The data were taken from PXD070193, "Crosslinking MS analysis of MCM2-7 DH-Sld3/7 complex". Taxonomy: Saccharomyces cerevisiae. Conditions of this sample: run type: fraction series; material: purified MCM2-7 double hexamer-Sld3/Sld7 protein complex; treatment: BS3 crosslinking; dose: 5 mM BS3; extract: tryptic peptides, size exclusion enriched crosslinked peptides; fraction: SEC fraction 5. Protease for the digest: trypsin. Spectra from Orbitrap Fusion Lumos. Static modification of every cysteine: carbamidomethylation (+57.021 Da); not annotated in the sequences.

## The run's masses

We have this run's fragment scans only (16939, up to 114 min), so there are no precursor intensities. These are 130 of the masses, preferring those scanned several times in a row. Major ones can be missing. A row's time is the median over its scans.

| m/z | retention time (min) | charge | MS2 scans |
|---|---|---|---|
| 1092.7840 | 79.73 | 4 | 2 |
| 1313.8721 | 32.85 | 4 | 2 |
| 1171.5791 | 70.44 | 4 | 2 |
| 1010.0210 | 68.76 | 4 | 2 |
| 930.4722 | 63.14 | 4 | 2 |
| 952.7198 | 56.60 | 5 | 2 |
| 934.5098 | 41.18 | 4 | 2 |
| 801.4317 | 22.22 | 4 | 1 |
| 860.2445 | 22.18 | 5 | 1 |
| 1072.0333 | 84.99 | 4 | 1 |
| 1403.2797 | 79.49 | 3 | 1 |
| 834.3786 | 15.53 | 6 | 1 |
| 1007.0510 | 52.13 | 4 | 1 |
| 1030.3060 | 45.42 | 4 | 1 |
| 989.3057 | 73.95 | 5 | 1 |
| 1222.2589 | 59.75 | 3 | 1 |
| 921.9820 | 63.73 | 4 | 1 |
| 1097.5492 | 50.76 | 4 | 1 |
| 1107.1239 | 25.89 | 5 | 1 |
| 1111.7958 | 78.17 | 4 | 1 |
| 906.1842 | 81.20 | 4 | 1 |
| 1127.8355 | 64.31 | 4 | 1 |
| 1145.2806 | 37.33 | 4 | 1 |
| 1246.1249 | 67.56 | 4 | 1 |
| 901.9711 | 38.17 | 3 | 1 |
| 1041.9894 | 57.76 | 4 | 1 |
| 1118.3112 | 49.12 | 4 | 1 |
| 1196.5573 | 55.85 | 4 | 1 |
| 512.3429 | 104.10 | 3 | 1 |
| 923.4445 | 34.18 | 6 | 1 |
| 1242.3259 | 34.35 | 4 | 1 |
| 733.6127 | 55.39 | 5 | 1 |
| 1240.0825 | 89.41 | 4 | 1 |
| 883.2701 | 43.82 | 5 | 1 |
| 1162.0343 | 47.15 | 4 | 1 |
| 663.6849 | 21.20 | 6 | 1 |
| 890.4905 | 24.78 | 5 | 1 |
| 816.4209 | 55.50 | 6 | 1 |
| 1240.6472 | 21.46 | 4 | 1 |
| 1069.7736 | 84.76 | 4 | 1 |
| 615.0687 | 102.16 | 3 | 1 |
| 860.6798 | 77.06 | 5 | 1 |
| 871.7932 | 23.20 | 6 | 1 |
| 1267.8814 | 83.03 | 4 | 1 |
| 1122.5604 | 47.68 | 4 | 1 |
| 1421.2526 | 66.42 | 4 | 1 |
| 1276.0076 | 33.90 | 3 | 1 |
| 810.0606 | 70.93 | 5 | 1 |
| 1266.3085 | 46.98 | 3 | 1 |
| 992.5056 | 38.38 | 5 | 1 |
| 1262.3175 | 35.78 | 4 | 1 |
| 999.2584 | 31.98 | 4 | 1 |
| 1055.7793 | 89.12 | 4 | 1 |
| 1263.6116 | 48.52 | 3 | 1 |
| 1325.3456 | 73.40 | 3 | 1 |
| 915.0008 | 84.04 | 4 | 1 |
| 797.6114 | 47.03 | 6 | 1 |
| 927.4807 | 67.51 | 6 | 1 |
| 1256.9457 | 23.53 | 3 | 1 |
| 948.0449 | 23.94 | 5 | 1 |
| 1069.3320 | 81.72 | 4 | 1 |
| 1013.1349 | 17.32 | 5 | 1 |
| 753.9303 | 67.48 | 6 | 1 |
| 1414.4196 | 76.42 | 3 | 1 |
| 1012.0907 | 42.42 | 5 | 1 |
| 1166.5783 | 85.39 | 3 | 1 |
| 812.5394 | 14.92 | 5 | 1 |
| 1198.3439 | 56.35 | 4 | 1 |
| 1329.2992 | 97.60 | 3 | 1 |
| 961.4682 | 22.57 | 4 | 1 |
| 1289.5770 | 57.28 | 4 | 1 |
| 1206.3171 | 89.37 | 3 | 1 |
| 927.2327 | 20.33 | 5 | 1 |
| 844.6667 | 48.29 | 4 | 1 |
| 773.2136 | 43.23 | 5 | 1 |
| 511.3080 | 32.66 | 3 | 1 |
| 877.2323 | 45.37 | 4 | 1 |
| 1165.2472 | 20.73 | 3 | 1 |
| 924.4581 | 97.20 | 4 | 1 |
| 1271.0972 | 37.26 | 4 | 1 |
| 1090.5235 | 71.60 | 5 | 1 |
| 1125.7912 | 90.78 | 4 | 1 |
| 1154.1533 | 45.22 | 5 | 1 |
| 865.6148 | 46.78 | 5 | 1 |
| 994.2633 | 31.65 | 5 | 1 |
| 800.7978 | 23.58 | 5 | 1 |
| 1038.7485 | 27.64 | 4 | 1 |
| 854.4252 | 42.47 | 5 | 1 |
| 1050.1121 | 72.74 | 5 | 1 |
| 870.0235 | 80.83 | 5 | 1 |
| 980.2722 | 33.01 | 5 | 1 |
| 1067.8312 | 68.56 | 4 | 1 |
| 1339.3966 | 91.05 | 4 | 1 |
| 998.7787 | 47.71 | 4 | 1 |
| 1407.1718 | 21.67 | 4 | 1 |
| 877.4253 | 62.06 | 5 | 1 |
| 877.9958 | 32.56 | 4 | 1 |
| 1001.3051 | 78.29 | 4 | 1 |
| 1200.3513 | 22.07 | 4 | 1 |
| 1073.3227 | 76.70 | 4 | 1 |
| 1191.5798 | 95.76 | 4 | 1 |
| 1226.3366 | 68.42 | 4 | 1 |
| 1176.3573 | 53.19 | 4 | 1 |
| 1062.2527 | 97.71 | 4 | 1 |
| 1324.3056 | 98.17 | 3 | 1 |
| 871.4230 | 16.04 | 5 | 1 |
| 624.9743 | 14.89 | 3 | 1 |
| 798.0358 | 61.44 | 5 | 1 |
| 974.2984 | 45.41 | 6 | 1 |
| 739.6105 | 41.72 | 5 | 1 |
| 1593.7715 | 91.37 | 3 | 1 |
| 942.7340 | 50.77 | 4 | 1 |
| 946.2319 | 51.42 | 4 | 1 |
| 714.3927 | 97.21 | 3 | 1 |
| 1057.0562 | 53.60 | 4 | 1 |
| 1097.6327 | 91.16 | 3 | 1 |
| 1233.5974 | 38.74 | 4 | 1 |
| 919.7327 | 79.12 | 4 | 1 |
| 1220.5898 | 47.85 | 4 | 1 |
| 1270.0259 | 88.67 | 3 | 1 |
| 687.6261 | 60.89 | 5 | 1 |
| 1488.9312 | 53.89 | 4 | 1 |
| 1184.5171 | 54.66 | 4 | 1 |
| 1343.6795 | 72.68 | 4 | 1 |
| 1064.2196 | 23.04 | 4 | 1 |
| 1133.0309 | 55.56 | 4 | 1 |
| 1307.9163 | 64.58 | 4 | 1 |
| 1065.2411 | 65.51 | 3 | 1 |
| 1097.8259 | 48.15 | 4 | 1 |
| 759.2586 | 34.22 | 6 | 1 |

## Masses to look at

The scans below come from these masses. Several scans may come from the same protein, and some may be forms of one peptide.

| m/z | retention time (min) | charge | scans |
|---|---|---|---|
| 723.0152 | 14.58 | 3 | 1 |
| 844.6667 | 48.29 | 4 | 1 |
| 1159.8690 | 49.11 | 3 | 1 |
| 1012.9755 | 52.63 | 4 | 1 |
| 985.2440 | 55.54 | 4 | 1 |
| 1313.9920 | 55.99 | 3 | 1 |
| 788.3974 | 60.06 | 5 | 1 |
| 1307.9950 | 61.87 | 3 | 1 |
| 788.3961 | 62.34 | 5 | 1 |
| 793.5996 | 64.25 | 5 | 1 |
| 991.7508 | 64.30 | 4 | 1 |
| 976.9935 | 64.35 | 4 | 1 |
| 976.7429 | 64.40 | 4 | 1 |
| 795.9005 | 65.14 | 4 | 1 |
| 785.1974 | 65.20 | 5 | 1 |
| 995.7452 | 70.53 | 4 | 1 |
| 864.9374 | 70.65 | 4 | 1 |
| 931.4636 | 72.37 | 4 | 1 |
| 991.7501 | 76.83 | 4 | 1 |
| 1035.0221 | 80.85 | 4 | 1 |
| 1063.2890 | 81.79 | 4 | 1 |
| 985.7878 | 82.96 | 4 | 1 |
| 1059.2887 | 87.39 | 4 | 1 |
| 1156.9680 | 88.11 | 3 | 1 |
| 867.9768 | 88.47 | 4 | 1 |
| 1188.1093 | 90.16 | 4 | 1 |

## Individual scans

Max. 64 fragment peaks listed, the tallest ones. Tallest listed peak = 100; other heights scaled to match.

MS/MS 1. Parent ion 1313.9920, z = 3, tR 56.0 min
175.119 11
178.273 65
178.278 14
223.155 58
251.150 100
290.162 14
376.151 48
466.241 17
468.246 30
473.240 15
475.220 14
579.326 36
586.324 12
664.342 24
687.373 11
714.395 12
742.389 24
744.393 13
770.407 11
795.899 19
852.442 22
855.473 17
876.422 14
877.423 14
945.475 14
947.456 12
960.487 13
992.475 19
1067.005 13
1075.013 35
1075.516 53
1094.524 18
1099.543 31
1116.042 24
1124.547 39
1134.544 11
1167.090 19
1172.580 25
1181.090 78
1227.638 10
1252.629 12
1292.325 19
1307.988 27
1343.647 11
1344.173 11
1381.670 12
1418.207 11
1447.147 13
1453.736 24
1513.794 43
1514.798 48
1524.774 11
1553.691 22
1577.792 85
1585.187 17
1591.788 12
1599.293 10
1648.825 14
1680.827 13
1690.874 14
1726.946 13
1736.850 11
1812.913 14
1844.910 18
Fragment annotation: y4 468.246 | y6 +YI 744.393 | y8 +TM[Oxidation] 992.475 | y10 +FL 1252.629 | y11 +E 1381.670 | y13 +PV 1577.792 | y14 +L 1690.874 | y29++ 1736.850 | b2 +HL 251.150 | b4 +TN 466.241 | b5 +L 579.326 | b6 +Y 742.389 | b7 +L 855.473 | b9 +ED 1099.543 | b10 +K 1227.638 | b12 +PE 1453.736 | b13++ +H 795.899 | b14++ +I 852.442 | b18++ 1075.013 | b19++ +V 1124.547 | b20++ +L 1181.090 | y13-CH4SO 1513.794 | b19-NH3++ 1116.042 | b20-NH3++ 1172.580 | a2 223.155 | a6 714.395 | int. PVEF 473.240 | int. PVEFL 586.324 | int. PVEFLT 687.373 | b18++ isotope 1075.516 | y13-CH4SO isotope 1514.798
Putative peptide: HLTNLYLEDKPEHISQDDVLPVEFLTM[Oxidation]YISYAK as its M+2 isotope
ID confidence: 99%
Source protein: DNA replication licensing factor MCM4 (MCM4, P30665)

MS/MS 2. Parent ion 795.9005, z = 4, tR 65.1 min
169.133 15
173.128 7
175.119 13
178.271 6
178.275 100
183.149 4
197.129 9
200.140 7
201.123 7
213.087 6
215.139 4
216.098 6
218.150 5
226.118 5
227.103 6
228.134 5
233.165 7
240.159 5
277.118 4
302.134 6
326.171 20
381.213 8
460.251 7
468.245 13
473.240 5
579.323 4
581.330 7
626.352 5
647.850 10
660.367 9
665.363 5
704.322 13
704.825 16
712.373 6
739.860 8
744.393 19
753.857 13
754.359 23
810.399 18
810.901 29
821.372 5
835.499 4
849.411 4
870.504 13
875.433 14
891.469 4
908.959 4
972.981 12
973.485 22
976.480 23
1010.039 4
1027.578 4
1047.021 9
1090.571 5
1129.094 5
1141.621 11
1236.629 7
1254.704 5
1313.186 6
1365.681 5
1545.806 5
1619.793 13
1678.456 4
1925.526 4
Fragment annotation: y2 +AK 218.150 | y3 +Y 381.213 | y4 +S 468.245 | y5 +I 581.330 | y6 +Y 744.393 | y7 +M 875.433 | y8 +T 976.480 | y10 +FL 1236.629 | y11 +E 1365.681 | b7 849.411 | b12++ 704.322 | b13++ +V 753.857 | b14 +L 1619.793 | b14++ 810.399 | b17++ +PVE 972.981 | y2-H2O 200.140 | y2-NH3 201.123 | b8-NH3++ 473.240 | a2 215.139 | int. PVE 326.171 | b12++ isotope 704.825 | b13++ isotope 754.359 | b14++ isotope 810.901 | b17++ isotope 973.485
Putative peptide: LEDKPEHISQDDVLPVEFLTMYISYAK
ID confidence: 99%
Source protein: DNA replication licensing factor MCM4 (MCM4, P30665)

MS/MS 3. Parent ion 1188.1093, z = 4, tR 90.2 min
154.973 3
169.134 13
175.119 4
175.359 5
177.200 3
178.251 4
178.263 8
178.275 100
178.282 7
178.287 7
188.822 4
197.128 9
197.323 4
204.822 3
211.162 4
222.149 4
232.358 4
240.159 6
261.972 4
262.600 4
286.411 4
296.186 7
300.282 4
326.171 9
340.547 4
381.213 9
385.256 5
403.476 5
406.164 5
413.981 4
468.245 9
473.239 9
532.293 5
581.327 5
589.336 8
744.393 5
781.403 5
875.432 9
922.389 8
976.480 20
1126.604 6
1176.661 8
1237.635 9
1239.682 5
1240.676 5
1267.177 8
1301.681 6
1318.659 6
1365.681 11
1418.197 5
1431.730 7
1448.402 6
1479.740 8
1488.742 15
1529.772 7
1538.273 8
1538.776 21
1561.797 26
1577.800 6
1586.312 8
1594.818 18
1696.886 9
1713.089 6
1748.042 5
Fragment annotation: y3 +YAK 381.213 | y4 +S 468.245 | y5 +I 581.327 | y6 +Y 744.393 | y7 +M 875.432 | y8 +T 976.480 | y11 +EFL 1365.681 | y13 +PV 1561.797 | y13++ 781.403
Putative peptide: NDRELAKHLTNLYLEDKPEHISQDDVLPVEFLTMYISYAK as its M+1 isotope
ID confidence: 25%
Other possibilities: NDRELAKHLTN[Deamidated]LYLEDKPEHISQDDVLPVEFLTMYISYAK [20%]; N[Deamidated]DRELAKHLTNLYLEDKPEHISQDDVLPVEFLTMYISYAK [10%]; none of these [45%]
Deamidation and a 13C precursor both add about 1 Da.
Source protein: DNA replication licensing factor MCM4 (MCM4, P30665), if the peptide is right

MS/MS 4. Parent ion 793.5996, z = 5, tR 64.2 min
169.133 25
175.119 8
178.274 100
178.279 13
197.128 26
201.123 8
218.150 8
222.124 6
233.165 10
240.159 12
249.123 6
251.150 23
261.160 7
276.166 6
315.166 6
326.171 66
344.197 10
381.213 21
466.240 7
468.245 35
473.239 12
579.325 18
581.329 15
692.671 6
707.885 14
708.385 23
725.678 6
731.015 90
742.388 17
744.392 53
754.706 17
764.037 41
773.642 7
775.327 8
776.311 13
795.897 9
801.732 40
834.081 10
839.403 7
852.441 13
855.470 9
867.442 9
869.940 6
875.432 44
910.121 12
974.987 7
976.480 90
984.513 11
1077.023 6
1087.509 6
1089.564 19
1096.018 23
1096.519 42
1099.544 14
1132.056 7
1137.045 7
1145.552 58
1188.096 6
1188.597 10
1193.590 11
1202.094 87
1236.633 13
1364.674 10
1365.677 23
Fragment annotation: none
Putative peptide: no peptide assigned

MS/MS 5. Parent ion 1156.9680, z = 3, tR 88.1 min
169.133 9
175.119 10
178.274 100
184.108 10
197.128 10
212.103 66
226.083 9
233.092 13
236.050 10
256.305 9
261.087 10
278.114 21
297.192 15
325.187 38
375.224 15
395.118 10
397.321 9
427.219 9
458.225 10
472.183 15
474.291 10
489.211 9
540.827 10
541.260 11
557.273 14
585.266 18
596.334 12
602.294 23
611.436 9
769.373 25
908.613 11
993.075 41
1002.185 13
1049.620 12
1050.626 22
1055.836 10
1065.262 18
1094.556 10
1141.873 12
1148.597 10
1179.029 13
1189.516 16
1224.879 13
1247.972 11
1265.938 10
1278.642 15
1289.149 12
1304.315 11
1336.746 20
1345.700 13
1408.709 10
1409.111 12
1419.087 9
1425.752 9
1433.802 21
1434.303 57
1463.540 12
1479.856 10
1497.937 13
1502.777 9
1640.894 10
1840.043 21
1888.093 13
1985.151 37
Fragment annotation: y3 +LDK 375.224 | y4 +V 474.291 | y16 1888.093 | y17 +P 1985.151 | y17++ 993.075 | y18++ +L 1049.620 | y25++ 1433.802 | b2 +YN 278.114 | b4 +PN 489.211 | b5 +L 602.294 | b2-NH3 261.087 | b4-NH3 472.183 | b5-NH3 585.266 | int. PNL 325.187 | int. PVTE 427.219 | int. TENI 458.225 | int. PVTEN 541.260 | y25++ isotope 1434.303
Putative peptide: YNPNLPVTENIDLPPPLLSRFDLVYLVLDK as its M+1 isotope
ID confidence: 90%
Source protein: DNA replication licensing factor MCM4 (MCM4, P30665)

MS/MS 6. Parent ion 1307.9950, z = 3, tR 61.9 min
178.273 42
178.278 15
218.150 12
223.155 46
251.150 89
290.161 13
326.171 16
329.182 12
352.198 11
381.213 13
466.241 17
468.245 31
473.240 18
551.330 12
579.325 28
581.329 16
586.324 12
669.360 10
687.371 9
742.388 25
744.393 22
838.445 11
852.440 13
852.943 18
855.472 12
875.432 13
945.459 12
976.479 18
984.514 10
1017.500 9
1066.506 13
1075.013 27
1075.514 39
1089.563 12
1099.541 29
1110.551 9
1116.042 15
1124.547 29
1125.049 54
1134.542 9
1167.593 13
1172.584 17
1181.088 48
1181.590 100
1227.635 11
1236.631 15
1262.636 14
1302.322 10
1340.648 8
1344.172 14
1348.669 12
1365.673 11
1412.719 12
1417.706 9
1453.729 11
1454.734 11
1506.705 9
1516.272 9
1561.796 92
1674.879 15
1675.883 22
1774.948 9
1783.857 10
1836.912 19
Compared with scan 2, this peptide measures about 741.39 Da heavier. Shared peaks include that scan's y3, y4, y5, y6, y7, y8, y10 and y11. Moved by the same mass, divided by the ion's charge: that scan's b12++ to 1075.013 (b18++ here), b13++ to 1124.547 (b19++ here), b14++ to 1181.088 (b20++ here).
Fragment annotation: y2 +AK 218.150 | y3 +Y 381.213 | y4 +S 468.245 | y5 +I 581.329 | y6 +Y 744.393 | y7 +M 875.432 | y8 +T 976.479 | y9 +L 1089.563 | y10 +F 1236.631 | y11 +E 1365.673 | y13 +PV 1561.796 | y14 +L 1674.879 | b2 +HL 251.150 | b3 +T 352.198 | b4 +N 466.241 | b5 +L 579.325 | b6 +Y 742.388 | b7 +L 855.472 | b8 +E 984.514 | b9 +D 1099.541 | b10 +K 1227.635 | b12 +PE 1453.729 | b14++ +HI 852.440 | b17++ +SQD 1017.500 | b18++ +D 1075.013 | b19++ +V 1124.547 | b20++ +L 1181.088 | b7-NH3 838.445 | b18-NH3++ 1066.506 | b19-NH3++ 1116.042 | b20-NH3++ 1172.584 | a2 223.155 | a5 551.330 | precursor-NH3+++ 1302.322 | int. PVE 326.171 | int. LTN 329.182 | int. PVEF 473.240 | int. PVEFL 586.324 | int. PVEFLT 687.371 | b14++ isotope 852.943 | b18++ isotope 1075.514 | b19++ isotope 1125.049 | b20++ isotope 1181.590 | b12 isotope 1454.734 | y14 isotope 1675.883
Putative peptide: HLTNLYLEDKPEHISQDDVLPVEFLTMYISYAK
ID confidence: 99%
Source protein: DNA replication licensing factor MCM4 (MCM4, P30665)

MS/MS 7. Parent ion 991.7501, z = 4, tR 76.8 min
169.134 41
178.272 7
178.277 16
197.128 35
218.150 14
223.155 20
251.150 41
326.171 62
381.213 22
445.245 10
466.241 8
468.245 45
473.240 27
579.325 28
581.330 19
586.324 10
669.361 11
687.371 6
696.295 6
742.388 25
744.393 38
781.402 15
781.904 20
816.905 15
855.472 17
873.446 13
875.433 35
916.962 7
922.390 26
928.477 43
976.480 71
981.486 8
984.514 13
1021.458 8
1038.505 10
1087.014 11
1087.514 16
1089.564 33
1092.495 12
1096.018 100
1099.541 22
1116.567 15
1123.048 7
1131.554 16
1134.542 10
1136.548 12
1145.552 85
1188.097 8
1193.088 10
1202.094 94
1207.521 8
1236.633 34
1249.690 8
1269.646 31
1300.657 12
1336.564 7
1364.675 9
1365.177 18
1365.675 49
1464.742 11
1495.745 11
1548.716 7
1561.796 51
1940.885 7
Compared with scan 6, the neutral mass is about 42.01 Da heavier. The peaks in common include that scan's y5, y6, y7, y8, y9, y10, y11 and y13. Moved by the same mass, divided by the ion's charge: that scan's b10 to 1269.646, b12 to 1495.745, b14++ to 873.446, b17++ to 1038.505, b18++ to 1096.018.
Fragment annotation: y2 +AK 218.150 | y3 +Y 381.213 | y4 +S 468.245 | y5 +I 581.330 | y6 +Y 744.393 | y7 +M 875.433 | y8 +T 976.480 | y9 +L 1089.564 | y10 +F 1236.633 | y11 +E 1365.675 | y12 +V 1464.742 | y13 +P 1561.796 | y13++ 781.402 | b2 +HL 251.150 | b4 +TN 466.241 | b5 +L 579.325 | b6 +Y 742.388 | b7 +L 855.472 | b8 +E 984.514 | b9 +D 1099.541 | b10 +K[Acetyl] 1269.646 | b12 +PE 1495.745 | b13++ +H 816.905 | b14++ +I 873.446 | b15++ +S 916.962 | b17++ +QD 1038.505 | b18++ +D 1096.018 | b19++ +V 1145.552 | b20++ +L 1202.094 | b23++ +PVE 1364.675 | b18-H2O++ 1087.014 | b18-NH3++ 1087.514 | b19-H2O++ 1136.548 | b20-H2O++ 1193.088 | a2 223.155 | int. PV-CO 169.134 | int. PV 197.128 | int. PVE 326.171 | int. PVEF 473.240 | int. PVEFL 586.324 | int. PVEFLT 687.371 | y13++ isotope 781.904 | b23++ isotope 1365.177
Putative peptide: HLTNLYLEDK[Acetyl]PEHISQDDVLPVEFLTMYISYAK
ID confidence: 90%
Source protein: DNA replication licensing factor MCM4 (MCM4, P30665)

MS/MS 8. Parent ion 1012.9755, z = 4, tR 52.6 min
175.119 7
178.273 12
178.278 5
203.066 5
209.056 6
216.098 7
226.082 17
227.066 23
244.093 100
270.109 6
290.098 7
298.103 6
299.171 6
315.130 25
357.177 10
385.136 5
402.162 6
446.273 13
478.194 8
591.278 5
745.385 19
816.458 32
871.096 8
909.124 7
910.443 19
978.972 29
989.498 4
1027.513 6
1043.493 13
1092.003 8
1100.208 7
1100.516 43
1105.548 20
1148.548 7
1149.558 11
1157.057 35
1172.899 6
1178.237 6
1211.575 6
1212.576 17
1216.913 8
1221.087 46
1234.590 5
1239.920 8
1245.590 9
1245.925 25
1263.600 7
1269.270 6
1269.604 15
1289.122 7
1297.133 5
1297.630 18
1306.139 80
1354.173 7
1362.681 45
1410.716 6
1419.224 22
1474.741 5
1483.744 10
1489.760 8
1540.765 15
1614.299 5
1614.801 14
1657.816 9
Fragment annotation: y1 +R 175.119 | y4 +ALS 446.273 | y7 +IQE 816.458 | y10 +SSD 1105.548 | y11 +E 1234.590 | y13 +RV 1489.760 | y13++ 745.385 | y16++ +SQD 910.443 | y17++ +H 978.972 | y18++ +E 1043.493 | y19++ +N 1100.516 | y20++ +I 1157.057 | y21++ +Q 1221.087 | y22++ +K[Acetyl] 1306.139 | y22+++ 871.096 | y23++ +I 1362.681 | y24++ +L 1419.224 | y25++ +E 1483.744 | y25+++ 989.498 | y26++ +N 1540.765 | y26+++ 1027.513 | y27++ +F 1614.299 | y28++ +S 1657.816 | y30+++ +SM 1178.237 | y32+++ +SD 1245.590 | y33+++ +A 1269.270 | b2 +DQ 244.093 | b3 +A 315.130 | b4 +S 402.162 | y19-NH3++ 1092.003 | y20-NH3++ 1148.548 | y21-NH3++ 1212.576 | y22-H2O++ 1297.133 | y22-NH3++ 1297.630 | y23-NH3++ 1354.173 | y24-NH3++ 1410.716 | y25-H2O++ 1474.741 | b2-H2O 226.082 | b2-NH3 227.066 | b3-NH3 298.103 | b4-NH3 385.136 | a2 216.098 | int. SD 203.066 | int. SDS 290.098 | int. K[Acetyl]Q 299.171 | int. NEL 357.177 | int. SFNE 478.194 | y32+++ isotope 1245.925 | y33+++ isotope 1269.604 | y27++ isotope 1614.801
Putative peptide: DQASDSMSFNELIK[Acetyl]QINEHSQDRVESSDIQEALSR
ID confidence: 90%
Source protein: DNA replication licensing factor MCM4 (MCM4, P30665)

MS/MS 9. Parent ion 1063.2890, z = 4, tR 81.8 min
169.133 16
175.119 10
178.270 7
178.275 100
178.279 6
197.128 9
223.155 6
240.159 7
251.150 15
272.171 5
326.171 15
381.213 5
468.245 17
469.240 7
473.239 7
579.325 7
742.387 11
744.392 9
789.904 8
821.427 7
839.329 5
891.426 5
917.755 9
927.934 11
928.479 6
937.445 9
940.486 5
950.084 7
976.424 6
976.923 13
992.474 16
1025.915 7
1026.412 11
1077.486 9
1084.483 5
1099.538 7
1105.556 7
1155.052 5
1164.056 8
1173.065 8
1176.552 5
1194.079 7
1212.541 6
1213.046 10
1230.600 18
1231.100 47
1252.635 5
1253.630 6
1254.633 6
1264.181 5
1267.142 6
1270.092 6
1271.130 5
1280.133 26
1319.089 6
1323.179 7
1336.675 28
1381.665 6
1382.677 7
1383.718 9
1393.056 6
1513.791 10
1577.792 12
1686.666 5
Relative to scan 6, the neutral mass is about 328.16 Da heavier. The peaks in common include scan 6's y3, y4 and y6.
Fragment annotation: y3 +YAK 381.213 | y4 +S 468.245 | y6 +YI 744.392 | y7 +M[Oxidation] 891.426 | y8 +T 992.474 | y9 +L 1105.556 | y10 +F 1252.635 | y11 +E 1381.665 | y13 +PV 1577.792 | y8-CH4SO 928.479 | y13-CH4SO 1513.791 | y10 isotope 1253.630 | y10 2nd isotope 1254.633 | y11 isotope 1382.677
Putative peptide: LAKHLTNLYLEDKPEHISQDDVLPVEFLTM[Oxidation]YISYAK
ID confidence: 90%
Source protein: DNA replication licensing factor MCM4 (MCM4, P30665)

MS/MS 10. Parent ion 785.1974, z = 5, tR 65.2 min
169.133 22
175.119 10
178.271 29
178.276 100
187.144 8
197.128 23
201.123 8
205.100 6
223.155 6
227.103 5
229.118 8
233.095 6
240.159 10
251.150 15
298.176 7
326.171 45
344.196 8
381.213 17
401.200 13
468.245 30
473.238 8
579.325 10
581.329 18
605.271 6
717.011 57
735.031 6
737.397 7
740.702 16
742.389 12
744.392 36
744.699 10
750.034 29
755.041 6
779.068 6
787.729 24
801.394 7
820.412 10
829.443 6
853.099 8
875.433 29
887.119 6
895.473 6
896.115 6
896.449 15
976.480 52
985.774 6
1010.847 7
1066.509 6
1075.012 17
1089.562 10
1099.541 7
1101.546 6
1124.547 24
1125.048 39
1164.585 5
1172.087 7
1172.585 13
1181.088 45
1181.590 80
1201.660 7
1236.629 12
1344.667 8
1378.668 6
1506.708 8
The same neutral mass as scan 6, in a different charge state, but 3 min later. Shared peaks include scan 6's y3, y4, y5, y6, y7, y8, y9 and y10.
Fragment annotation: y3 +YAK 381.213 | y4 +S 468.245 | y5 +I 581.329 | y6 +Y 744.392 | y7 +M 875.433 | y8 +T 976.480 | y9 +L 1089.562 | y10 +F 1236.629 | b2 +HL 251.150 | b5 +TNL 579.325 | b6 +Y 742.389 | b9 +LED 1099.541 | b18++ 1075.012 | b18+++ 717.011 | b19++ +V 1124.547 | b19+++ 750.034 | b20++ +L 1181.088 | b20+++ 787.729 | b22+++ +PV 853.099 | b23+++ +E 896.115 | y2-NH3 201.123 | y19-NH3++ 1101.546 | b18-NH3++ 1066.509 | b20-H2O++ 1172.087 | b20-NH3++ 1172.585 | a2 223.155 | int. PV-CO 169.133 | int. PV 197.128 | int. TM-CO 205.100 | int. PE 227.103 | int. VE 229.118 | int. TM 233.095 | int. PVE 326.171 | int. PVEF 473.238 | b23+++ isotope 896.449 | b19++ isotope 1125.048 | b20++ isotope 1181.590
Putative peptide: HLTNLYLEDKPEHISQDDVLPVEFLTMYISYAK
ID confidence: 99%
Source protein: DNA replication licensing factor MCM4 (MCM4, P30665)

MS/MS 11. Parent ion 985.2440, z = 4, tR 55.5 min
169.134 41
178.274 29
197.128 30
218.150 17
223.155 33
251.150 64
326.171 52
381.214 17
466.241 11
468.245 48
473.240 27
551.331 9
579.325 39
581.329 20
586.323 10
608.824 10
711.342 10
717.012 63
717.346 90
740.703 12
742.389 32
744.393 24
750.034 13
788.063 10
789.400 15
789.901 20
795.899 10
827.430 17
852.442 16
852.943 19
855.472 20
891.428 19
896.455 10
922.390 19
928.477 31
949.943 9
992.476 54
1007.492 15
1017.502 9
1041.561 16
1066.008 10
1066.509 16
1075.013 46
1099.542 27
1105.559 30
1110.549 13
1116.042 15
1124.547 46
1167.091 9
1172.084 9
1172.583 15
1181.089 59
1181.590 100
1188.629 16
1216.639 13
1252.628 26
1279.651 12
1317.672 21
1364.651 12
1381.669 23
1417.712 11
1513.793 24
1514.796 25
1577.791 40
Relative to scan 6, the neutral mass is about 15.98 Da heavier. Recurring here: that scan's b18++, b19++, b20++, y2, y3, y4, y5 and y6. Shifted by that mass: that scan's y7 to 891.428, y8 to 992.476, y9 to 1105.559, y10 to 1252.628, y11 to 1381.669.
Fragment annotation: y2 +AK 218.150 | y3 +Y 381.214 | y4 +S 468.245 | y5 +I 581.329 | y6 +Y 744.393 | y7 +M[Oxidation] 891.428 | y8 +T 992.476 | y9 +L 1105.559 | y10 +F 1252.628 | y11 +E 1381.669 | y13 +PV 1577.791 | y13++ 789.400 | b2 +HL 251.150 | b4 +TN 466.241 | b5 +L 579.325 | b6 +Y 742.389 | b7 +L 855.472 | b9 +ED 1099.542 | b13++ 795.899 | b14++ +I 852.442 | b17++ +SQD 1017.502 | b18++ +D 1075.013 | b18+++ 717.012 | b19++ +V 1124.547 | b19+++ 750.034 | b20++ +L 1181.089 | y7-CH4SO 827.430 | y8-CH4SO 928.477 | y9-CH4SO 1041.561 | y10-CH4SO 1188.629 | y11-CH4SO 1317.672 | y11-NH3 1364.651 | y13-CH4SO 1513.793 | b18-H2O++ 1066.008 | b18-NH3++ 1066.509 | b19-NH3++ 1116.042 | b20-H2O++ 1172.084 | b20-NH3++ 1172.583 | a2 223.155 | a5 551.331 | int. PV-CO 169.134 | int. PV 197.128 | int. PVE 326.171 | int. PVEF 473.240 | int. PVEFL 586.323 | b18+++ isotope 717.346 | y13++ isotope 789.901 | b14++ isotope 852.943 | b20++ isotope 1181.590 | y13-CH4SO isotope 1514.796
Putative peptide: HLTNLYLEDKPEHISQDDVLPVEFLTM[Oxidation]YISYAK
ID confidence: 99%
Source protein: DNA replication licensing factor MCM4 (MCM4, P30665)

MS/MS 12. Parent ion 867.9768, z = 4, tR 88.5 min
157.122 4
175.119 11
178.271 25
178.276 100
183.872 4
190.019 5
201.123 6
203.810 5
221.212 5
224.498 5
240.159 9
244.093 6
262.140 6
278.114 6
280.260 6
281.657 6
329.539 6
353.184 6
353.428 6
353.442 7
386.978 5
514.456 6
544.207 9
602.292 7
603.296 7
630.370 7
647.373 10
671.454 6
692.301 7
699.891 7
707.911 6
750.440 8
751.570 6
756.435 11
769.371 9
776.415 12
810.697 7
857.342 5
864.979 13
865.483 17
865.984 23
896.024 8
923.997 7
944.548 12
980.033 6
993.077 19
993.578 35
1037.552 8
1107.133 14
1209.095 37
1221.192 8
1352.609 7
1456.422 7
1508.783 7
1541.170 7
Fragment annotation: y2 +DK 262.140 | y6 750.440 | y15++ 896.024 | y16++ +P 944.548 | y17++ +P 993.077 | y19++ +DL 1107.133 | b2 +YN 278.114 | b5 +PNL 602.292 | b5 isotope 603.296 | y17++ isotope 993.578
Putative peptide: YNPNLPVTENIDLPPPLLSRFDLVYLVLDK as its M+1 isotope
ID confidence: 85%
Other possibilities: none of these [15%]
Source protein: DNA replication licensing factor MCM4 (MCM4, P30665)

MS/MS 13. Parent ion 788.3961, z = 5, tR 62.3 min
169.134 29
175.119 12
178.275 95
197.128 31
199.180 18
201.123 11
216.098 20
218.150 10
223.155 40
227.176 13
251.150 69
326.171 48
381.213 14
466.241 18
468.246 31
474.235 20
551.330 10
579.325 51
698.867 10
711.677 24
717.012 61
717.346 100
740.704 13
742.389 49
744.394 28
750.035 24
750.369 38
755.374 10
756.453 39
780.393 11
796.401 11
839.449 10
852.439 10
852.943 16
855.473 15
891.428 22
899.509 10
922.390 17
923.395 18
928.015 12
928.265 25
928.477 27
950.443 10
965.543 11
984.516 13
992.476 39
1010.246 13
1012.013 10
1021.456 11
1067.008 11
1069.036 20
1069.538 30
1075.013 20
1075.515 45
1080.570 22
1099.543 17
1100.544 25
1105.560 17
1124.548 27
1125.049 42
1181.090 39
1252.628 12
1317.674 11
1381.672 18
Same neutral mass as scan 11, at another charge, but 7 min later. Recurring here: scan 11's y3, y4, y6, y7, y8, y9, y10 and y11.
Fragment annotation: y2 +AK 218.150 | y3 +Y 381.213 | y4 +S 468.246 | y6 +YI 744.394 | y7 +M[Oxidation] 891.428 | y8 +T 992.476 | y9 +L 1105.560 | y10 +F 1252.628 | y11 +E 1381.672 | b2 +HL 251.150 | b4 +TN 466.241 | b5 +L 579.325 | b6 +Y 742.389 | b7 +L 855.473 | b8 +E 984.516 | b9 +D 1099.543 | b14++ 852.439 | b18++ 1075.013 | b18+++ 717.012 | b19++ +V 1124.548 | b19+++ 750.035 | b20++ +L 1181.090 | y2-NH3 201.123 | y8-CH4SO 928.477 | y11-CH4SO 1317.674 | y13-H2O++ 780.393 | a2 223.155 | a5 551.330 | int. PV-CO 169.134 | int. PV 197.128 | int. TN 216.098 | int. PVE 326.171 | b18+++ isotope 717.346 | b19+++ isotope 750.369 | b14++ isotope 852.943 | b18++ isotope 1075.515 | b19++ isotope 1125.049
Putative peptide: HLTNLYLEDKPEHISQDDVLPVEFLTM[Oxidation]YISYAK
ID confidence: 99%
Source protein: DNA replication licensing factor MCM4 (MCM4, P30665)

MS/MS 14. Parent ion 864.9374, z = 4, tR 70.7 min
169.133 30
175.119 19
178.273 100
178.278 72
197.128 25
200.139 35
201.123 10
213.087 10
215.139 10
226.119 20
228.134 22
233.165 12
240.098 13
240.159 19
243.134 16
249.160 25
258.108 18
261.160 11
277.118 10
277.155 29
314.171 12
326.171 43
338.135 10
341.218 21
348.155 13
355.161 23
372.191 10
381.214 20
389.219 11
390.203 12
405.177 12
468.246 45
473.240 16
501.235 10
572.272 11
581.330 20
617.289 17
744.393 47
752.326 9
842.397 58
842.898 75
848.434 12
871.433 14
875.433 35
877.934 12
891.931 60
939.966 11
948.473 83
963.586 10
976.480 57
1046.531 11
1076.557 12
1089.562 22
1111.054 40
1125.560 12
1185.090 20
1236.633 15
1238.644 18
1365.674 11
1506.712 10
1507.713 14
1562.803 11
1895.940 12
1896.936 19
Compared with scan 2, the neutral mass is about 276.15 Da heavier. Recurring here: scan 2's y3, y4, y5, y6, y7, y8, y10 and y11. Shifted by that mass, divided by the ion's charge: scan 2's b7 to 1125.560 (b9 here), b12++ to 842.397 (b14++ here), b13++ to 891.931 (b15++ here), b14 to 1895.940 (b16 here), b14++ to 948.473 (b16++ here).
Fragment annotation: y3 +YAK 381.214 | y4 +S 468.246 | y5 +I 581.330 | y6 +Y 744.393 | y7 +M 875.433 | y8 +T 976.480 | y9 +L 1089.562 | y10 +F 1236.633 | y11 +E 1365.674 | b2 +LY 277.155 | b9 1125.560 | b10 +I 1238.644 | b14++ 842.397 | b15++ +V 891.931 | b16 +L 1895.940 | b16++ 948.473 | b18++ +PV 1046.531 | b19++ +E 1111.054 | y2-H2O 200.139 | y2-NH3 201.123 | b16-NH3++ 939.966 | a2 249.160 | int. PV-CO 169.133 | int. PV 197.128 | int. LT 215.139 | int. FL-CO 233.165 | int. LE 243.134 | int. FL 261.160 | int. EF 277.118 | int. PVE 326.171 | int. EFL-H2O 372.191 | int. EFL 390.203 | int. PVEF 473.240 | b14++ isotope 842.898 | b16 isotope 1896.936
Putative peptide: LYLEDKPEHISQDDVLPVEFLTMYISYAK
ID confidence: 99%
Source protein: DNA replication licensing factor MCM4 (MCM4, P30665)

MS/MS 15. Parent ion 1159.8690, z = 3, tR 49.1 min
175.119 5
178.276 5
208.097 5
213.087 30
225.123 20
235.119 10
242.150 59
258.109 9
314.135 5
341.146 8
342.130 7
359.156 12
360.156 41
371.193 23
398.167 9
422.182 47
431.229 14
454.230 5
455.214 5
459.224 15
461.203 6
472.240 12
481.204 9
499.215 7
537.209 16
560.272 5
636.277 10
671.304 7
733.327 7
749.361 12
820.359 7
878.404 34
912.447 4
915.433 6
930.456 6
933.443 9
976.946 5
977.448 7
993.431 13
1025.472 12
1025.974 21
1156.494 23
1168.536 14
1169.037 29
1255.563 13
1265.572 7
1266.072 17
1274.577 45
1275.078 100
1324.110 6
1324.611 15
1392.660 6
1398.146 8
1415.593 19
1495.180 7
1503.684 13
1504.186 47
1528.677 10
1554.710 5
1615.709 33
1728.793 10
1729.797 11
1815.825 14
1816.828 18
Fragment annotation: y1 +R 175.119 | y3 +SC 422.182 | y4 +D 537.209 | y5 +V 636.277 | y6 +L 749.361 | y7 +E 878.404 | y8 +D 993.431 | y9 +Y 1156.494 | y10 +V 1255.563 | y11 +C 1415.593 | y12 +L 1528.677 | y13 +S 1615.709 | y14 +I 1728.793 | y15 +S 1815.825 | y16++ +H 976.946 | y17++ +P 1025.472 | y20++ +GQT 1168.536 | y22++ +PD 1274.577 | y23++ +V 1324.110 | y26++ +PDF 1503.684 | b2 +LQ 242.150 | b3 +E 371.193 | b4 +T 472.240 | b8 930.456 | y22-H2O++ 1265.572 | y22-NH3++ 1266.072 | y26-NH3++ 1495.180 | b2-NH3 225.123 | b4-H2O 454.230 | b4-NH3 455.214 | b8-H2O 912.447 | int. PD 213.087 | int. PH 235.119 | int. QE 258.109 | int. TPD 314.135 | int. QET-H2O 341.146 | int. QET 359.156 | int. PDF 360.156 | int. PDGQ 398.167 | int. PDFV 459.224 | int. TPDF 461.203 | int. PDGQT 499.215 | int. PDFVPD 671.304 | y16++ isotope 977.448 | y17++ isotope 1025.974 | y20++ isotope 1169.037 | y22++ isotope 1275.078 | y23++ isotope 1324.611 | y14 isotope 1729.797 | y15 isotope 1816.828
Putative peptide: LQETPDFVPDGQTPHSISLCVYDELVDSCR
ID confidence: 99%
Source protein: DNA replication licensing factor MCM4 (MCM4, P30665)

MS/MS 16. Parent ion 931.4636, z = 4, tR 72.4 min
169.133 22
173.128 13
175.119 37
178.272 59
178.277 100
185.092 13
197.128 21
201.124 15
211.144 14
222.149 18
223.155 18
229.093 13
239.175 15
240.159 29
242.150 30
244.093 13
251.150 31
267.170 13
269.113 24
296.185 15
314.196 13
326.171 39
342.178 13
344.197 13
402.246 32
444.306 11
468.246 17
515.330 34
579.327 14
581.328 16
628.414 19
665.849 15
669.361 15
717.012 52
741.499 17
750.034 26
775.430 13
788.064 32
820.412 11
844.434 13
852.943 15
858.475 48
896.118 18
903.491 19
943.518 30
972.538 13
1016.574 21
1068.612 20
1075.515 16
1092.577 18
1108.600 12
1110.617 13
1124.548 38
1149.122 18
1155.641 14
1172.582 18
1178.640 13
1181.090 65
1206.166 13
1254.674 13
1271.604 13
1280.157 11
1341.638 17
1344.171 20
Compared with scan 10, the neutral mass is about 199.13 Da lighter. The peaks in common include that scan's b2, b5, b18+++, b19++, b19+++, b20++ and b23+++. Shifted by that mass: scan 10's y4 to 269.113 (y2 here).
Fragment annotation: y2 +SY 269.113 | b2 +HL 251.150 | b5 +TNL 579.327 | b18+++ 717.012 | b19++ +V 1124.548 | b19+++ 750.034 | b20++ +L 1181.090 | b23+++ +PVE 896.118 | b20-NH3++ 1172.582 | a2 223.155 | int. PVE 326.171
Putative peptide: HLTNLYLEDKPEHISQDDVLPVEFLTMYISY
ID confidence: 60%
Other possibilities: none of these [40%]
Source protein: DNA replication licensing factor MCM4 (MCM4, P30665), if the peptide is right

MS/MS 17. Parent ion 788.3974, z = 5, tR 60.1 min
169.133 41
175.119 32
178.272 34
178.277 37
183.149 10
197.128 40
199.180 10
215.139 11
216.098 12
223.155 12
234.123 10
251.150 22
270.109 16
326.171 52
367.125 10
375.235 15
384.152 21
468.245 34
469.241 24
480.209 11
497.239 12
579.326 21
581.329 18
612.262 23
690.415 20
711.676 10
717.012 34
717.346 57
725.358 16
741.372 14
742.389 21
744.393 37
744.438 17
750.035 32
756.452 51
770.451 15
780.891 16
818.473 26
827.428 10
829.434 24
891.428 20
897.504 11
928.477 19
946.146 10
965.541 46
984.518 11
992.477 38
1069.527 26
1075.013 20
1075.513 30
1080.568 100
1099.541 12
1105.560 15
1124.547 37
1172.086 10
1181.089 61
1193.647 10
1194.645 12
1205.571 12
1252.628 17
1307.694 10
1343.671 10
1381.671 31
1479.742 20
Same neutral mass as scan 11, in a different charge state, but 5 min later. Shared peaks include scan 11's y4, y5, y6, y7, y8, y9, y10 and y11.
Fragment annotation: y4 468.245 | y5 +I 581.329 | y6 +Y 744.393 | y7 +M[Oxidation] 891.428 | y8 +T 992.477 | y9 +L 1105.560 | y10 +F 1252.628 | y11 +E 1381.671 | b2 +HL 251.150 | b5 +TNL 579.326 | b6 +Y 742.389 | b8 +LE 984.518 | b9 +D 1099.541 | b18++ 1075.013 | b18+++ 717.012 | b19++ +V 1124.547 | b19+++ 750.035 | b20++ +L 1181.089 | b23++ +PVE 1343.671 | y7-CH4SO 827.428 | y8-CH4SO 928.477 | y13-NH3++ 780.891 | b6-NH3 725.358 | b20-H2O++ 1172.086 | a2 223.155 | int. PVE 326.171 | b18+++ isotope 717.346 | b18++ isotope 1075.513
Putative peptide: HLTNLYLEDKPEHISQDDVLPVEFLTM[Oxidation]YISYAK
ID confidence: 99%
Source protein: DNA replication licensing factor MCM4 (MCM4, P30665)

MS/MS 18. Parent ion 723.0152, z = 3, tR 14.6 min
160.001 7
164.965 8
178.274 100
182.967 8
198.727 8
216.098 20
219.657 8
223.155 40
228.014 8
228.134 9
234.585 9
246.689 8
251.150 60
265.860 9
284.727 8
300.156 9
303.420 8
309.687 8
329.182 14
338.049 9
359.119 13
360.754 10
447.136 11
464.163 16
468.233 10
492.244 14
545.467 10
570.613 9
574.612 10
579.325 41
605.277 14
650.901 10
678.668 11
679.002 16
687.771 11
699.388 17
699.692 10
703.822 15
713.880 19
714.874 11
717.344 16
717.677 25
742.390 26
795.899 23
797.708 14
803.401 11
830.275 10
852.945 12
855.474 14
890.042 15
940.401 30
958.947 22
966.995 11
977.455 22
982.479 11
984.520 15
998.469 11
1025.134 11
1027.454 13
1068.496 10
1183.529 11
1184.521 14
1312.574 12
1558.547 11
Against scan 10, this peptide measures about 1754.93 Da lighter. Shared peaks include that scan's b2, b5 and b6.
Fragment annotation: y4 464.163 | y8 940.401 | y9 +K 1068.496 | y10 +D 1183.529 | y11 +E 1312.574 | y16++ 958.947 | b2 +HL 251.150 | b5 +TNL 579.325 | b6 +Y 742.390 | b7 +L 855.474 | b8 +E 984.520 | b13++ 795.899 | y3-H2O 359.119 | y4-NH3 447.136 | a2 223.155 | precursor-NH3+++ 717.344 | int. LTN 329.182 | int. TNLY 492.244 | precursor-NH3+++ isotope 717.677
Putative peptide: HLTNLYLEDKPEHISQDD
ID confidence: 99%
Source protein: DNA replication licensing factor MCM4 (MCM4, P30665)

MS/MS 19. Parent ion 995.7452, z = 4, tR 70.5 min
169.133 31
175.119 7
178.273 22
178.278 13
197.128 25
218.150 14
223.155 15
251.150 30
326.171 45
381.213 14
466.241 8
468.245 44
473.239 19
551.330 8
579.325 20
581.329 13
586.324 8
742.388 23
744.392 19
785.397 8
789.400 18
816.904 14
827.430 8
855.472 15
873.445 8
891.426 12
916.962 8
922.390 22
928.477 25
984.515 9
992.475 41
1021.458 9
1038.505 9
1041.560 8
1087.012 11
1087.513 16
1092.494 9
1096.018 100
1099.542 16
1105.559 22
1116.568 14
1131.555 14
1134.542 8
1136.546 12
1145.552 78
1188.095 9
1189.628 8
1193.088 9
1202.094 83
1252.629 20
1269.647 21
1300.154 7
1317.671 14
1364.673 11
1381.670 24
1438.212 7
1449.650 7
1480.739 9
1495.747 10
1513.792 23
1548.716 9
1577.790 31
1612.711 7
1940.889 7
Compared with scan 7, this peptide measures about 15.98 Da heavier. Recurring here: that scan's b19++, b20++, b23++, y2, y3, y4, y5 and y6. Shifted by that mass: that scan's y7 to 891.426, y8 to 992.475, y9 to 1105.559, y10 to 1252.629, y11 to 1381.670.
Fragment annotation: y2 +AK 218.150 | y3 +Y 381.213 | y4 +S 468.245 | y5 +I 581.329 | y6 +Y 744.392 | y7 +M[Oxidation] 891.426 | y8 +T 992.475 | y9 +L 1105.559 | y10 +F 1252.629 | y11 +E 1381.670 | y12 +V 1480.739 | y13 +P 1577.790 | y13++ 789.400 | b2 +HL 251.150 | b4 +TN 466.241 | b5 +L 579.325 | b6 +Y 742.388 | b7 +L 855.472 | b8 +E 984.515 | b9 +D 1099.542 | b10 +K[Acetyl] 1269.647 | b12 +PE 1495.747 | b13++ +H 816.904 | b14++ +I 873.445 | b15++ +S 916.962 | b17++ +QD 1038.505 | b18++ +D 1096.018 | b19++ +V 1145.552 | b20++ +L 1202.094 | b22++ +PV 1300.154 | b23++ +E 1364.673 | b24++ +F 1438.212 | y7-CH4SO 827.430 | y8-CH4SO 928.477 | y9-CH4SO 1041.560 | y11-CH4SO 1317.671 | y13-CH4SO 1513.792 | b18-H2O++ 1087.012 | b18-NH3++ 1087.513 | b19-H2O++ 1136.546 | b20-H2O++ 1193.088 | a2 223.155 | a5 551.330 | int. PV-CO 169.133 | int. PV 197.128 | int. PVE 326.171 | int. PVEF 473.239 | int. PVEFL 586.324
Putative peptide: HLTNLYLEDK[Acetyl]PEHISQDDVLPVEFLTM[Oxidation]YISYAK
ID confidence: 90%
Source protein: DNA replication licensing factor MCM4 (MCM4, P30665)

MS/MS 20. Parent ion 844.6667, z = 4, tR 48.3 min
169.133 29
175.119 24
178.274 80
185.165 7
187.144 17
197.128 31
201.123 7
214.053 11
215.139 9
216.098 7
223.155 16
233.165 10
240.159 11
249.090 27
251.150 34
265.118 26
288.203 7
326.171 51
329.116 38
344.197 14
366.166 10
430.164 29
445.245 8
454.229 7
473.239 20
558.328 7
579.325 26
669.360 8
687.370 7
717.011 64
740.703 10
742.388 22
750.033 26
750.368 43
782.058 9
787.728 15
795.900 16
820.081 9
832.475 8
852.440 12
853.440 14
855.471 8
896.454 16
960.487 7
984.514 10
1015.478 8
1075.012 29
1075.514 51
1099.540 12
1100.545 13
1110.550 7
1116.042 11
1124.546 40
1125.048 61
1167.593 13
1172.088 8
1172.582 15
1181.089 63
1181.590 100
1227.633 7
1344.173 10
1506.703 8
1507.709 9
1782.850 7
Compared with scan 13, this peptide measures about 562.31 Da lighter. The peaks in common include scan 13's b8, b9, b14++, b18++, b18+++, b19++, b19+++ and b20++. Shifted by that mass: that scan's y7 to 329.116 (y2 here), y8 to 430.164 (y3 here).
Fragment annotation: y2 +M[Oxidation]Y 329.116 | y3 +T 430.164 | y8 1015.478 | b2 +HL 251.150 | b5 +TNL 579.325 | b6 +Y 742.388 | b7 +L 855.471 | b8 +E 984.514 | b9 +D 1099.540 | b10 +K 1227.633 | b13++ +PEH 795.900 | b14++ +I 852.440 | b18++ 1075.012 | b18+++ 717.011 | b19++ +V 1124.546 | b19+++ 750.033 | b20++ +L 1181.089 | b20+++ 787.728 | b21+++ +P 820.081 | y2-CH4SO 265.118 | y3-CH4SO 366.166 | y9-H2O 1110.550 | b19-NH3++ 1116.042 | b20-H2O++ 1172.088 | b20-NH3++ 1172.582 | a2 223.155 | int. PVE 326.171 | int. PVEF 473.239 | int. PVEFLT 687.370 | b19+++ isotope 750.368 | b18++ isotope 1075.514 | b9 isotope 1100.545 | b19++ isotope 1125.048 | b20++ isotope 1181.590
Putative peptide: HLTNLYLEDKPEHISQDDVLPVEFLTM[Oxidation]Y
ID confidence: 99%
Source protein: DNA replication licensing factor MCM4 (MCM4, P30665)

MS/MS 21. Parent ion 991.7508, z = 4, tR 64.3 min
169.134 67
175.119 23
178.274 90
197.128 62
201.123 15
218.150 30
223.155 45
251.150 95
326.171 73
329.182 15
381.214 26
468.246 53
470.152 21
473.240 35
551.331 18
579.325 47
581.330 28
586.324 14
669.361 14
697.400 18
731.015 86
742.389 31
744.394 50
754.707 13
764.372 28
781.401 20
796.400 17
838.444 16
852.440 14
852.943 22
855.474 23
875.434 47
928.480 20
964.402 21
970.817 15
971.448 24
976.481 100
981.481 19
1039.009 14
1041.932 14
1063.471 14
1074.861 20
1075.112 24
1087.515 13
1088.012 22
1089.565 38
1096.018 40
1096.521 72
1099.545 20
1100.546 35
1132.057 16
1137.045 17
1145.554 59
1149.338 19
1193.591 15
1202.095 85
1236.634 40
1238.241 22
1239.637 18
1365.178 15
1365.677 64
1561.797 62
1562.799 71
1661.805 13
Fragment annotation: y2 +AK 218.150 | y3 +Y 381.214 | y4 +S 468.246 | y5 +I 581.330 | y6 +Y 744.394 | y7 +M 875.434 | y8 +T 976.481 | y9 +L 1089.565 | y10 +F 1236.634 | y11 +E 1365.677 | y13 +PV 1561.797 | y13++ 781.401 | y27+++ 1074.861 | b2 +HL 251.150 | b5 +TNL 579.325 | b6 +Y 742.389 | b7 +L 855.474 | b9 +ED 1099.545 | b18++ 1096.018 | b18+++ 731.015 | b19++ +V 1145.554 | b20++ +L 1202.095 | y2-NH3 201.123 | b7-NH3 838.444 | b18-NH3++ 1087.515 | b19-NH3++ 1137.045 | b20-NH3++ 1193.591 | a2 223.155 | a5 551.331 | int. PV-CO 169.134 | int. PV 197.128 | int. PVE 326.171 | int. LTN 329.182 | int. PVEF 473.240 | int. PVEFL 586.324 | b18-NH3++ isotope 1088.012 | b18++ isotope 1096.521 | y13 isotope 1562.799
Putative peptide: HLTNLYLEDK[Acetyl]PEHISQDDVLPVEFLTMYISYAK
ID confidence: 35%
Other possibilities: none of these [65%]
Source protein: DNA replication licensing factor MCM4 (MCM4, P30665), if the peptide is right

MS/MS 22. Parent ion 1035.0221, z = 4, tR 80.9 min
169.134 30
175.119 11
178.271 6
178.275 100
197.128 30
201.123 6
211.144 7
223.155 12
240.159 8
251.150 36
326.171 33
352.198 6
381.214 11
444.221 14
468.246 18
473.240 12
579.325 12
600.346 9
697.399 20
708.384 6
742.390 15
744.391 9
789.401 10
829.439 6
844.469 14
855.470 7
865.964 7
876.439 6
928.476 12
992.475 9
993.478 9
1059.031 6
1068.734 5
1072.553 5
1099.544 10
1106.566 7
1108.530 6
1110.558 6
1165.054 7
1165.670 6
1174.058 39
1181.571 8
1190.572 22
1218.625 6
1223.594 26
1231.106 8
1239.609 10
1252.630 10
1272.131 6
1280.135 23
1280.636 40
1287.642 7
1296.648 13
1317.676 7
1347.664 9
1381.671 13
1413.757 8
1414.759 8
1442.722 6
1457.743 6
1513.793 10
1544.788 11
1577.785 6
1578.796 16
Relative to scan 9, the neutral mass is about 113.07 Da lighter. Shared peaks include scan 9's y3, y4, y6, y8, y10, y11 and y13.
Fragment annotation: y3 +YAK 381.214 | y4 +S 468.246 | y6 +YI 744.391 | y8 +TM[Oxidation] 992.475 | y10 +FL 1252.630 | y11 +E 1381.671 | y13 +PV 1577.785 | y13++ 789.401 | y2-NH3 201.123 | y8-CH4SO 928.476 | y11-CH4SO 1317.676 | y13-CH4SO 1513.793 | y23-NH3++ 1347.664 | b22-NH3++ 1272.131 | y8 isotope 993.478
Putative peptide: AKHLTNLYLEDKPEHISQDDVLPVEFLTM[Oxidation]YISYAK
ID confidence: 60%
Other possibilities: none of these [40%]
Source protein: DNA replication licensing factor MCM4 (MCM4, P30665), if the peptide is right

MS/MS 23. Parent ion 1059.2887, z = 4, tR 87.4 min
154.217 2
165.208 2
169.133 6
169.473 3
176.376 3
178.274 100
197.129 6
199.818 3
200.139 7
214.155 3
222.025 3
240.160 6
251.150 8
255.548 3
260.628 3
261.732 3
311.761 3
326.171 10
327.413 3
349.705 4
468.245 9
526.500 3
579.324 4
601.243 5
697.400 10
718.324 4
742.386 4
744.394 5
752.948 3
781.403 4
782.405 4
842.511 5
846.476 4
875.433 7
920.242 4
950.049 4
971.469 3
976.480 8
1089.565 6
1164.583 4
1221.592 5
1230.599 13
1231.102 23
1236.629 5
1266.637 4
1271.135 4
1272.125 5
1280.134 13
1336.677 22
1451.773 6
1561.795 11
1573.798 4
Relative to scan 9, the neutral mass is about 16.00 Da lighter. The peaks in common include scan 9's y4 and y6. Moved by the same mass: scan 9's y7 to 875.433, y8 to 976.480, y9 to 1089.565, y10 to 1236.629, y13 to 1561.795.
Fragment annotation: y4 468.245 | y6 +YI 744.394 | y7 +M 875.433 | y8 +T 976.480 | y9 +L 1089.565 | y10 +F 1236.629 | y13 +PVE 1561.795 | y13++ 781.403 | y2-H2O 200.139 | int. PVE 326.171
Putative peptide: LAKHLTNLYLEDKPEHISQDDVLPVEFLTMYISYAK
ID confidence: 60%
Other possibilities: none of these [40%]
Source protein: DNA replication licensing factor MCM4 (MCM4, P30665), if the peptide is right

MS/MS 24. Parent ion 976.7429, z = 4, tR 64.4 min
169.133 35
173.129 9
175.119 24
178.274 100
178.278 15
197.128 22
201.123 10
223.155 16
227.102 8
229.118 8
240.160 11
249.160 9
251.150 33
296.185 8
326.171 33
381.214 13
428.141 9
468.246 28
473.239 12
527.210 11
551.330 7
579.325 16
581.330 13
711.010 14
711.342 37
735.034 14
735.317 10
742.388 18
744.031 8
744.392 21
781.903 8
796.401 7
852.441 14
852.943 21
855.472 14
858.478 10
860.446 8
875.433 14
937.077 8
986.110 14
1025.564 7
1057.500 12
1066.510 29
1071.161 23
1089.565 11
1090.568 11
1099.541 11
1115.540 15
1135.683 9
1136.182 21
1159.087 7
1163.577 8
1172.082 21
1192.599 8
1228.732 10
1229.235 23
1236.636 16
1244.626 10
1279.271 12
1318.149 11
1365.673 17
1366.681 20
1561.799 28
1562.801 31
Fragment annotation: y3 +YAK 381.214 | y4 +S 468.246 | y5 +I 581.330 | y6 +Y 744.392 | y7 +M 875.433 | y9 +LT 1089.565 | y10 +F 1236.636 | y11 +E 1365.673 | y13 +PV 1561.799 | b2 +HL 251.150 | b5 +TNL 579.325 | b6 +Y 742.388 | b7 +L 855.472 | b9 +ED 1099.541 | b14++ 852.441 | b18+++ 711.010 | b19++ +V 1115.540 | b19+++ 744.031 | b20++ +L 1172.082 | y2-NH3 201.123 | b18-NH3++ 1057.500 | b20-NH3++ 1163.577 | a2 223.155 | a5 551.330 | int. PVE 326.171 | int. S[Dehydrated]QDD 428.141 | int. PVEF 473.239 | b14++ isotope 852.943 | y9 isotope 1090.568 | y11 isotope 1366.681 | y13 isotope 1562.801
Putative peptide: HLTNLYLEDKPEHIS[Dehydrated]QDDVLPVEFLTMYISYAK
ID confidence: 35%
Other possibilities: HLTNLYLEDKPEHISQD[Dehydrated]DVLPVEFLTMYISYAK [25%]; HLTNLYLEDKPEHISQDD[Dehydrated]VLPVEFLTMYISYAK [25%]; none of these [15%]
Too few site-determining ions to place the modification firmly.
Source protein: DNA replication licensing factor MCM4 (MCM4, P30665)

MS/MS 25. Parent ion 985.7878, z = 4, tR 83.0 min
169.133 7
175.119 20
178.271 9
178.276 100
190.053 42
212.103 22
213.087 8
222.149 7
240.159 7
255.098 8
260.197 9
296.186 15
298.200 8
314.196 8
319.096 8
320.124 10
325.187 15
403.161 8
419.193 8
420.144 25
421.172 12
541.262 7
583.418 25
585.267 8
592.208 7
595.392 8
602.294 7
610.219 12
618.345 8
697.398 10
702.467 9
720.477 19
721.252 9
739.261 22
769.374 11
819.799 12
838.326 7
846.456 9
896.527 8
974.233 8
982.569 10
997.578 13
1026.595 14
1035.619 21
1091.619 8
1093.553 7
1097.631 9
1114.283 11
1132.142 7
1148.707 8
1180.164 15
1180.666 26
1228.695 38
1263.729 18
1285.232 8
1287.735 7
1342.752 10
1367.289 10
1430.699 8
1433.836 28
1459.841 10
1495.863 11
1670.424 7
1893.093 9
Fragment annotation: y5 618.345 | y7 +LD 846.456 | y12 1433.836 | y20++ 1180.164 | y21++ +P 1228.695 | y22++ +L 1285.232 | y23++ +D 1342.752 | b5 602.294 | b5-NH3 585.267 | y20++ isotope 1180.666
Putative peptide: YNPNLPVTENIDLPPPLLSRFDLVYLVLDKVDEK as its M+1 isotope
ID confidence: 60%
Other possibilities: none of these [40%]
Source protein: DNA replication licensing factor MCM4 (MCM4, P30665), if the peptide is right

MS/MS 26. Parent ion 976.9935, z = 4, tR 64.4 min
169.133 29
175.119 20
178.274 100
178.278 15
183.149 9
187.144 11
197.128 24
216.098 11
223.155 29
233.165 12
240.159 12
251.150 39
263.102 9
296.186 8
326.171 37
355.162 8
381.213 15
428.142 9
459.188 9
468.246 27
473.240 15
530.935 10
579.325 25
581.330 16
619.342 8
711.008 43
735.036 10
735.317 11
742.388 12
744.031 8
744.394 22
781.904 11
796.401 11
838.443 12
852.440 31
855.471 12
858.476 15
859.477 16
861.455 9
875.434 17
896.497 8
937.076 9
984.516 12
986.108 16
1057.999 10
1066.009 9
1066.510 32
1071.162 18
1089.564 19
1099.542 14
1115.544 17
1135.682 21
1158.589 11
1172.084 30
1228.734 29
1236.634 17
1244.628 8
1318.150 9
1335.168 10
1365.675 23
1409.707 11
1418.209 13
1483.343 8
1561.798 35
Against scan 10, this peptide measures about 17.01 Da lighter. Recurring here: that scan's b9, y3, y4, y5, y6, y7, y9 and y10. Shifted by that mass, divided by the ion's charge: scan 10's b18++ to 1066.510.
Fragment annotation: y3 +YAK 381.213 | y4 +S 468.246 | y5 +I 581.330 | y6 +Y 744.394 | y7 +M 875.434 | y9 +LT 1089.564 | y10 +F 1236.634 | y11 +E 1365.675 | y13 +PV 1561.798 | b2 +HL 251.150 | b5 +TNL 579.325 | b6 +Y 742.388 | b7 +L 855.471 | b8 +E 984.516 | b9 +D 1099.542 | b13+++ 530.935 | b14++ +I 852.440 | b18++ 1066.510 | b23++ 1335.168 | b7-NH3 838.443 | a2 223.155 | int. PVE 326.171 | int. PVEF 473.240
Putative peptide: HLTNLYLEDKPEHISQ[Ammonia-loss]DDVLPVEFLTMYISYAK
ID confidence: 70%
Other possibilities: none of these [30%]
Source protein: DNA replication licensing factor MCM4 (MCM4, P30665), if the peptide is right

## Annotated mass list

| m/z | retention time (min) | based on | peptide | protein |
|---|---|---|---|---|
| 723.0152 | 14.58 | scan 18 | HLTNLYLEDKPEHISQDD | MCM4 |
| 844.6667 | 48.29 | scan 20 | HLTNLYLEDKPEHISQDDVLPVEFLTM[Oxidation]Y | MCM4 |
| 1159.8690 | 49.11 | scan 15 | LQETPDFVPDGQTPHSISLCVYDELVDSCR | MCM4 |
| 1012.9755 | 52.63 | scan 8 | DQASDSMSFNELIK[Acetyl]QINEHSQDRVESSDIQEALSR | MCM4 |
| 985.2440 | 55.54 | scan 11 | HLTNLYLEDKPEHISQDDVLPVEFLTM[Oxidation]YISYAK | MCM4 |
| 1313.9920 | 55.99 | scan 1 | HLTNLYLEDKPEHISQDDVLPVEFLTM[Oxidation]YISYAK as its M+2 isotope | MCM4 |
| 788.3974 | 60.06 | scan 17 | HLTNLYLEDKPEHISQDDVLPVEFLTM[Oxidation]YISYAK | MCM4 |
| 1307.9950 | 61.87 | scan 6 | HLTNLYLEDKPEHISQDDVLPVEFLTMYISYAK | MCM4 |
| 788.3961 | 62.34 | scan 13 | HLTNLYLEDKPEHISQDDVLPVEFLTM[Oxidation]YISYAK | MCM4 |
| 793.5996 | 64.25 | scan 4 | unlabelled | - |
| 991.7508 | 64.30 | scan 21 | HLTNLYLEDK[Acetyl]PEHISQDDVLPVEFLTMYISYAK (only a guess) | MCM4, if the peptide is right |
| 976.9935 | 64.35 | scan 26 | HLTNLYLEDKPEHISQ[Ammonia-loss]DDVLPVEFLTMYISYAK (uncertain) | MCM4, if the peptide is right |
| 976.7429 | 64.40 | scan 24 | HLTNLYLEDKPEHIS[Dehydrated]QDDVLPVEFLTMYISYAK (site uncertain) | MCM4 |
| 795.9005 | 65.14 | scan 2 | LEDKPEHISQDDVLPVEFLTMYISYAK | MCM4 |
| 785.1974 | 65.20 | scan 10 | HLTNLYLEDKPEHISQDDVLPVEFLTMYISYAK | MCM4 |
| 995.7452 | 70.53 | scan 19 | HLTNLYLEDK[Acetyl]PEHISQDDVLPVEFLTM[Oxidation]YISYAK | MCM4 |
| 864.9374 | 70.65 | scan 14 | LYLEDKPEHISQDDVLPVEFLTMYISYAK | MCM4 |
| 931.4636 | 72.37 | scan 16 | HLTNLYLEDKPEHISQDDVLPVEFLTMYISY (uncertain) | MCM4, if the peptide is right |
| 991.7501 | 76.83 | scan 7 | HLTNLYLEDK[Acetyl]PEHISQDDVLPVEFLTMYISYAK | MCM4 |
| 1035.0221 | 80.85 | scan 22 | AKHLTNLYLEDKPEHISQDDVLPVEFLTM[Oxidation]YISYAK (uncertain) | MCM4, if the peptide is right |
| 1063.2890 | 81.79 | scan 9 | LAKHLTNLYLEDKPEHISQDDVLPVEFLTM[Oxidation]YISYAK | MCM4 |
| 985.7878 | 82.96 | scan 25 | YNPNLPVTENIDLPPPLLSRFDLVYLVLDKVDEK as its M+1 isotope (uncertain) | MCM4, if the peptide is right |
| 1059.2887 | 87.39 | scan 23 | LAKHLTNLYLEDKPEHISQDDVLPVEFLTMYISYAK (uncertain) | MCM4, if the peptide is right |
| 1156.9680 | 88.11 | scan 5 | YNPNLPVTENIDLPPPLLSRFDLVYLVLDK as its M+1 isotope | MCM4 |
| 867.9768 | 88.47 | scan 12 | YNPNLPVTENIDLPPPLLSRFDLVYLVLDK as its M+1 isotope | MCM4 |
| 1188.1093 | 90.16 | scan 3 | NDRELAKHLTNLYLEDKPEHISQDDVLPVEFLTMYISYAK as its M+1 isotope (only a guess) | MCM4, if the peptide is right |

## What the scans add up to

- Scans 1, 2, 5, 6, 7, 8, 9, 10, 11, 12, 13, 14, 15, 17, 18, 19, 20 and 24: 9 peptides of DNA replication licensing factor MCM4 (MCM4, P30665). These scans cover residues 399-428, 682-711, 720-755 and 875-909 of its 933 residues. Scans 3, 16, 21, 22, 23, 25 and 26 may belong here too.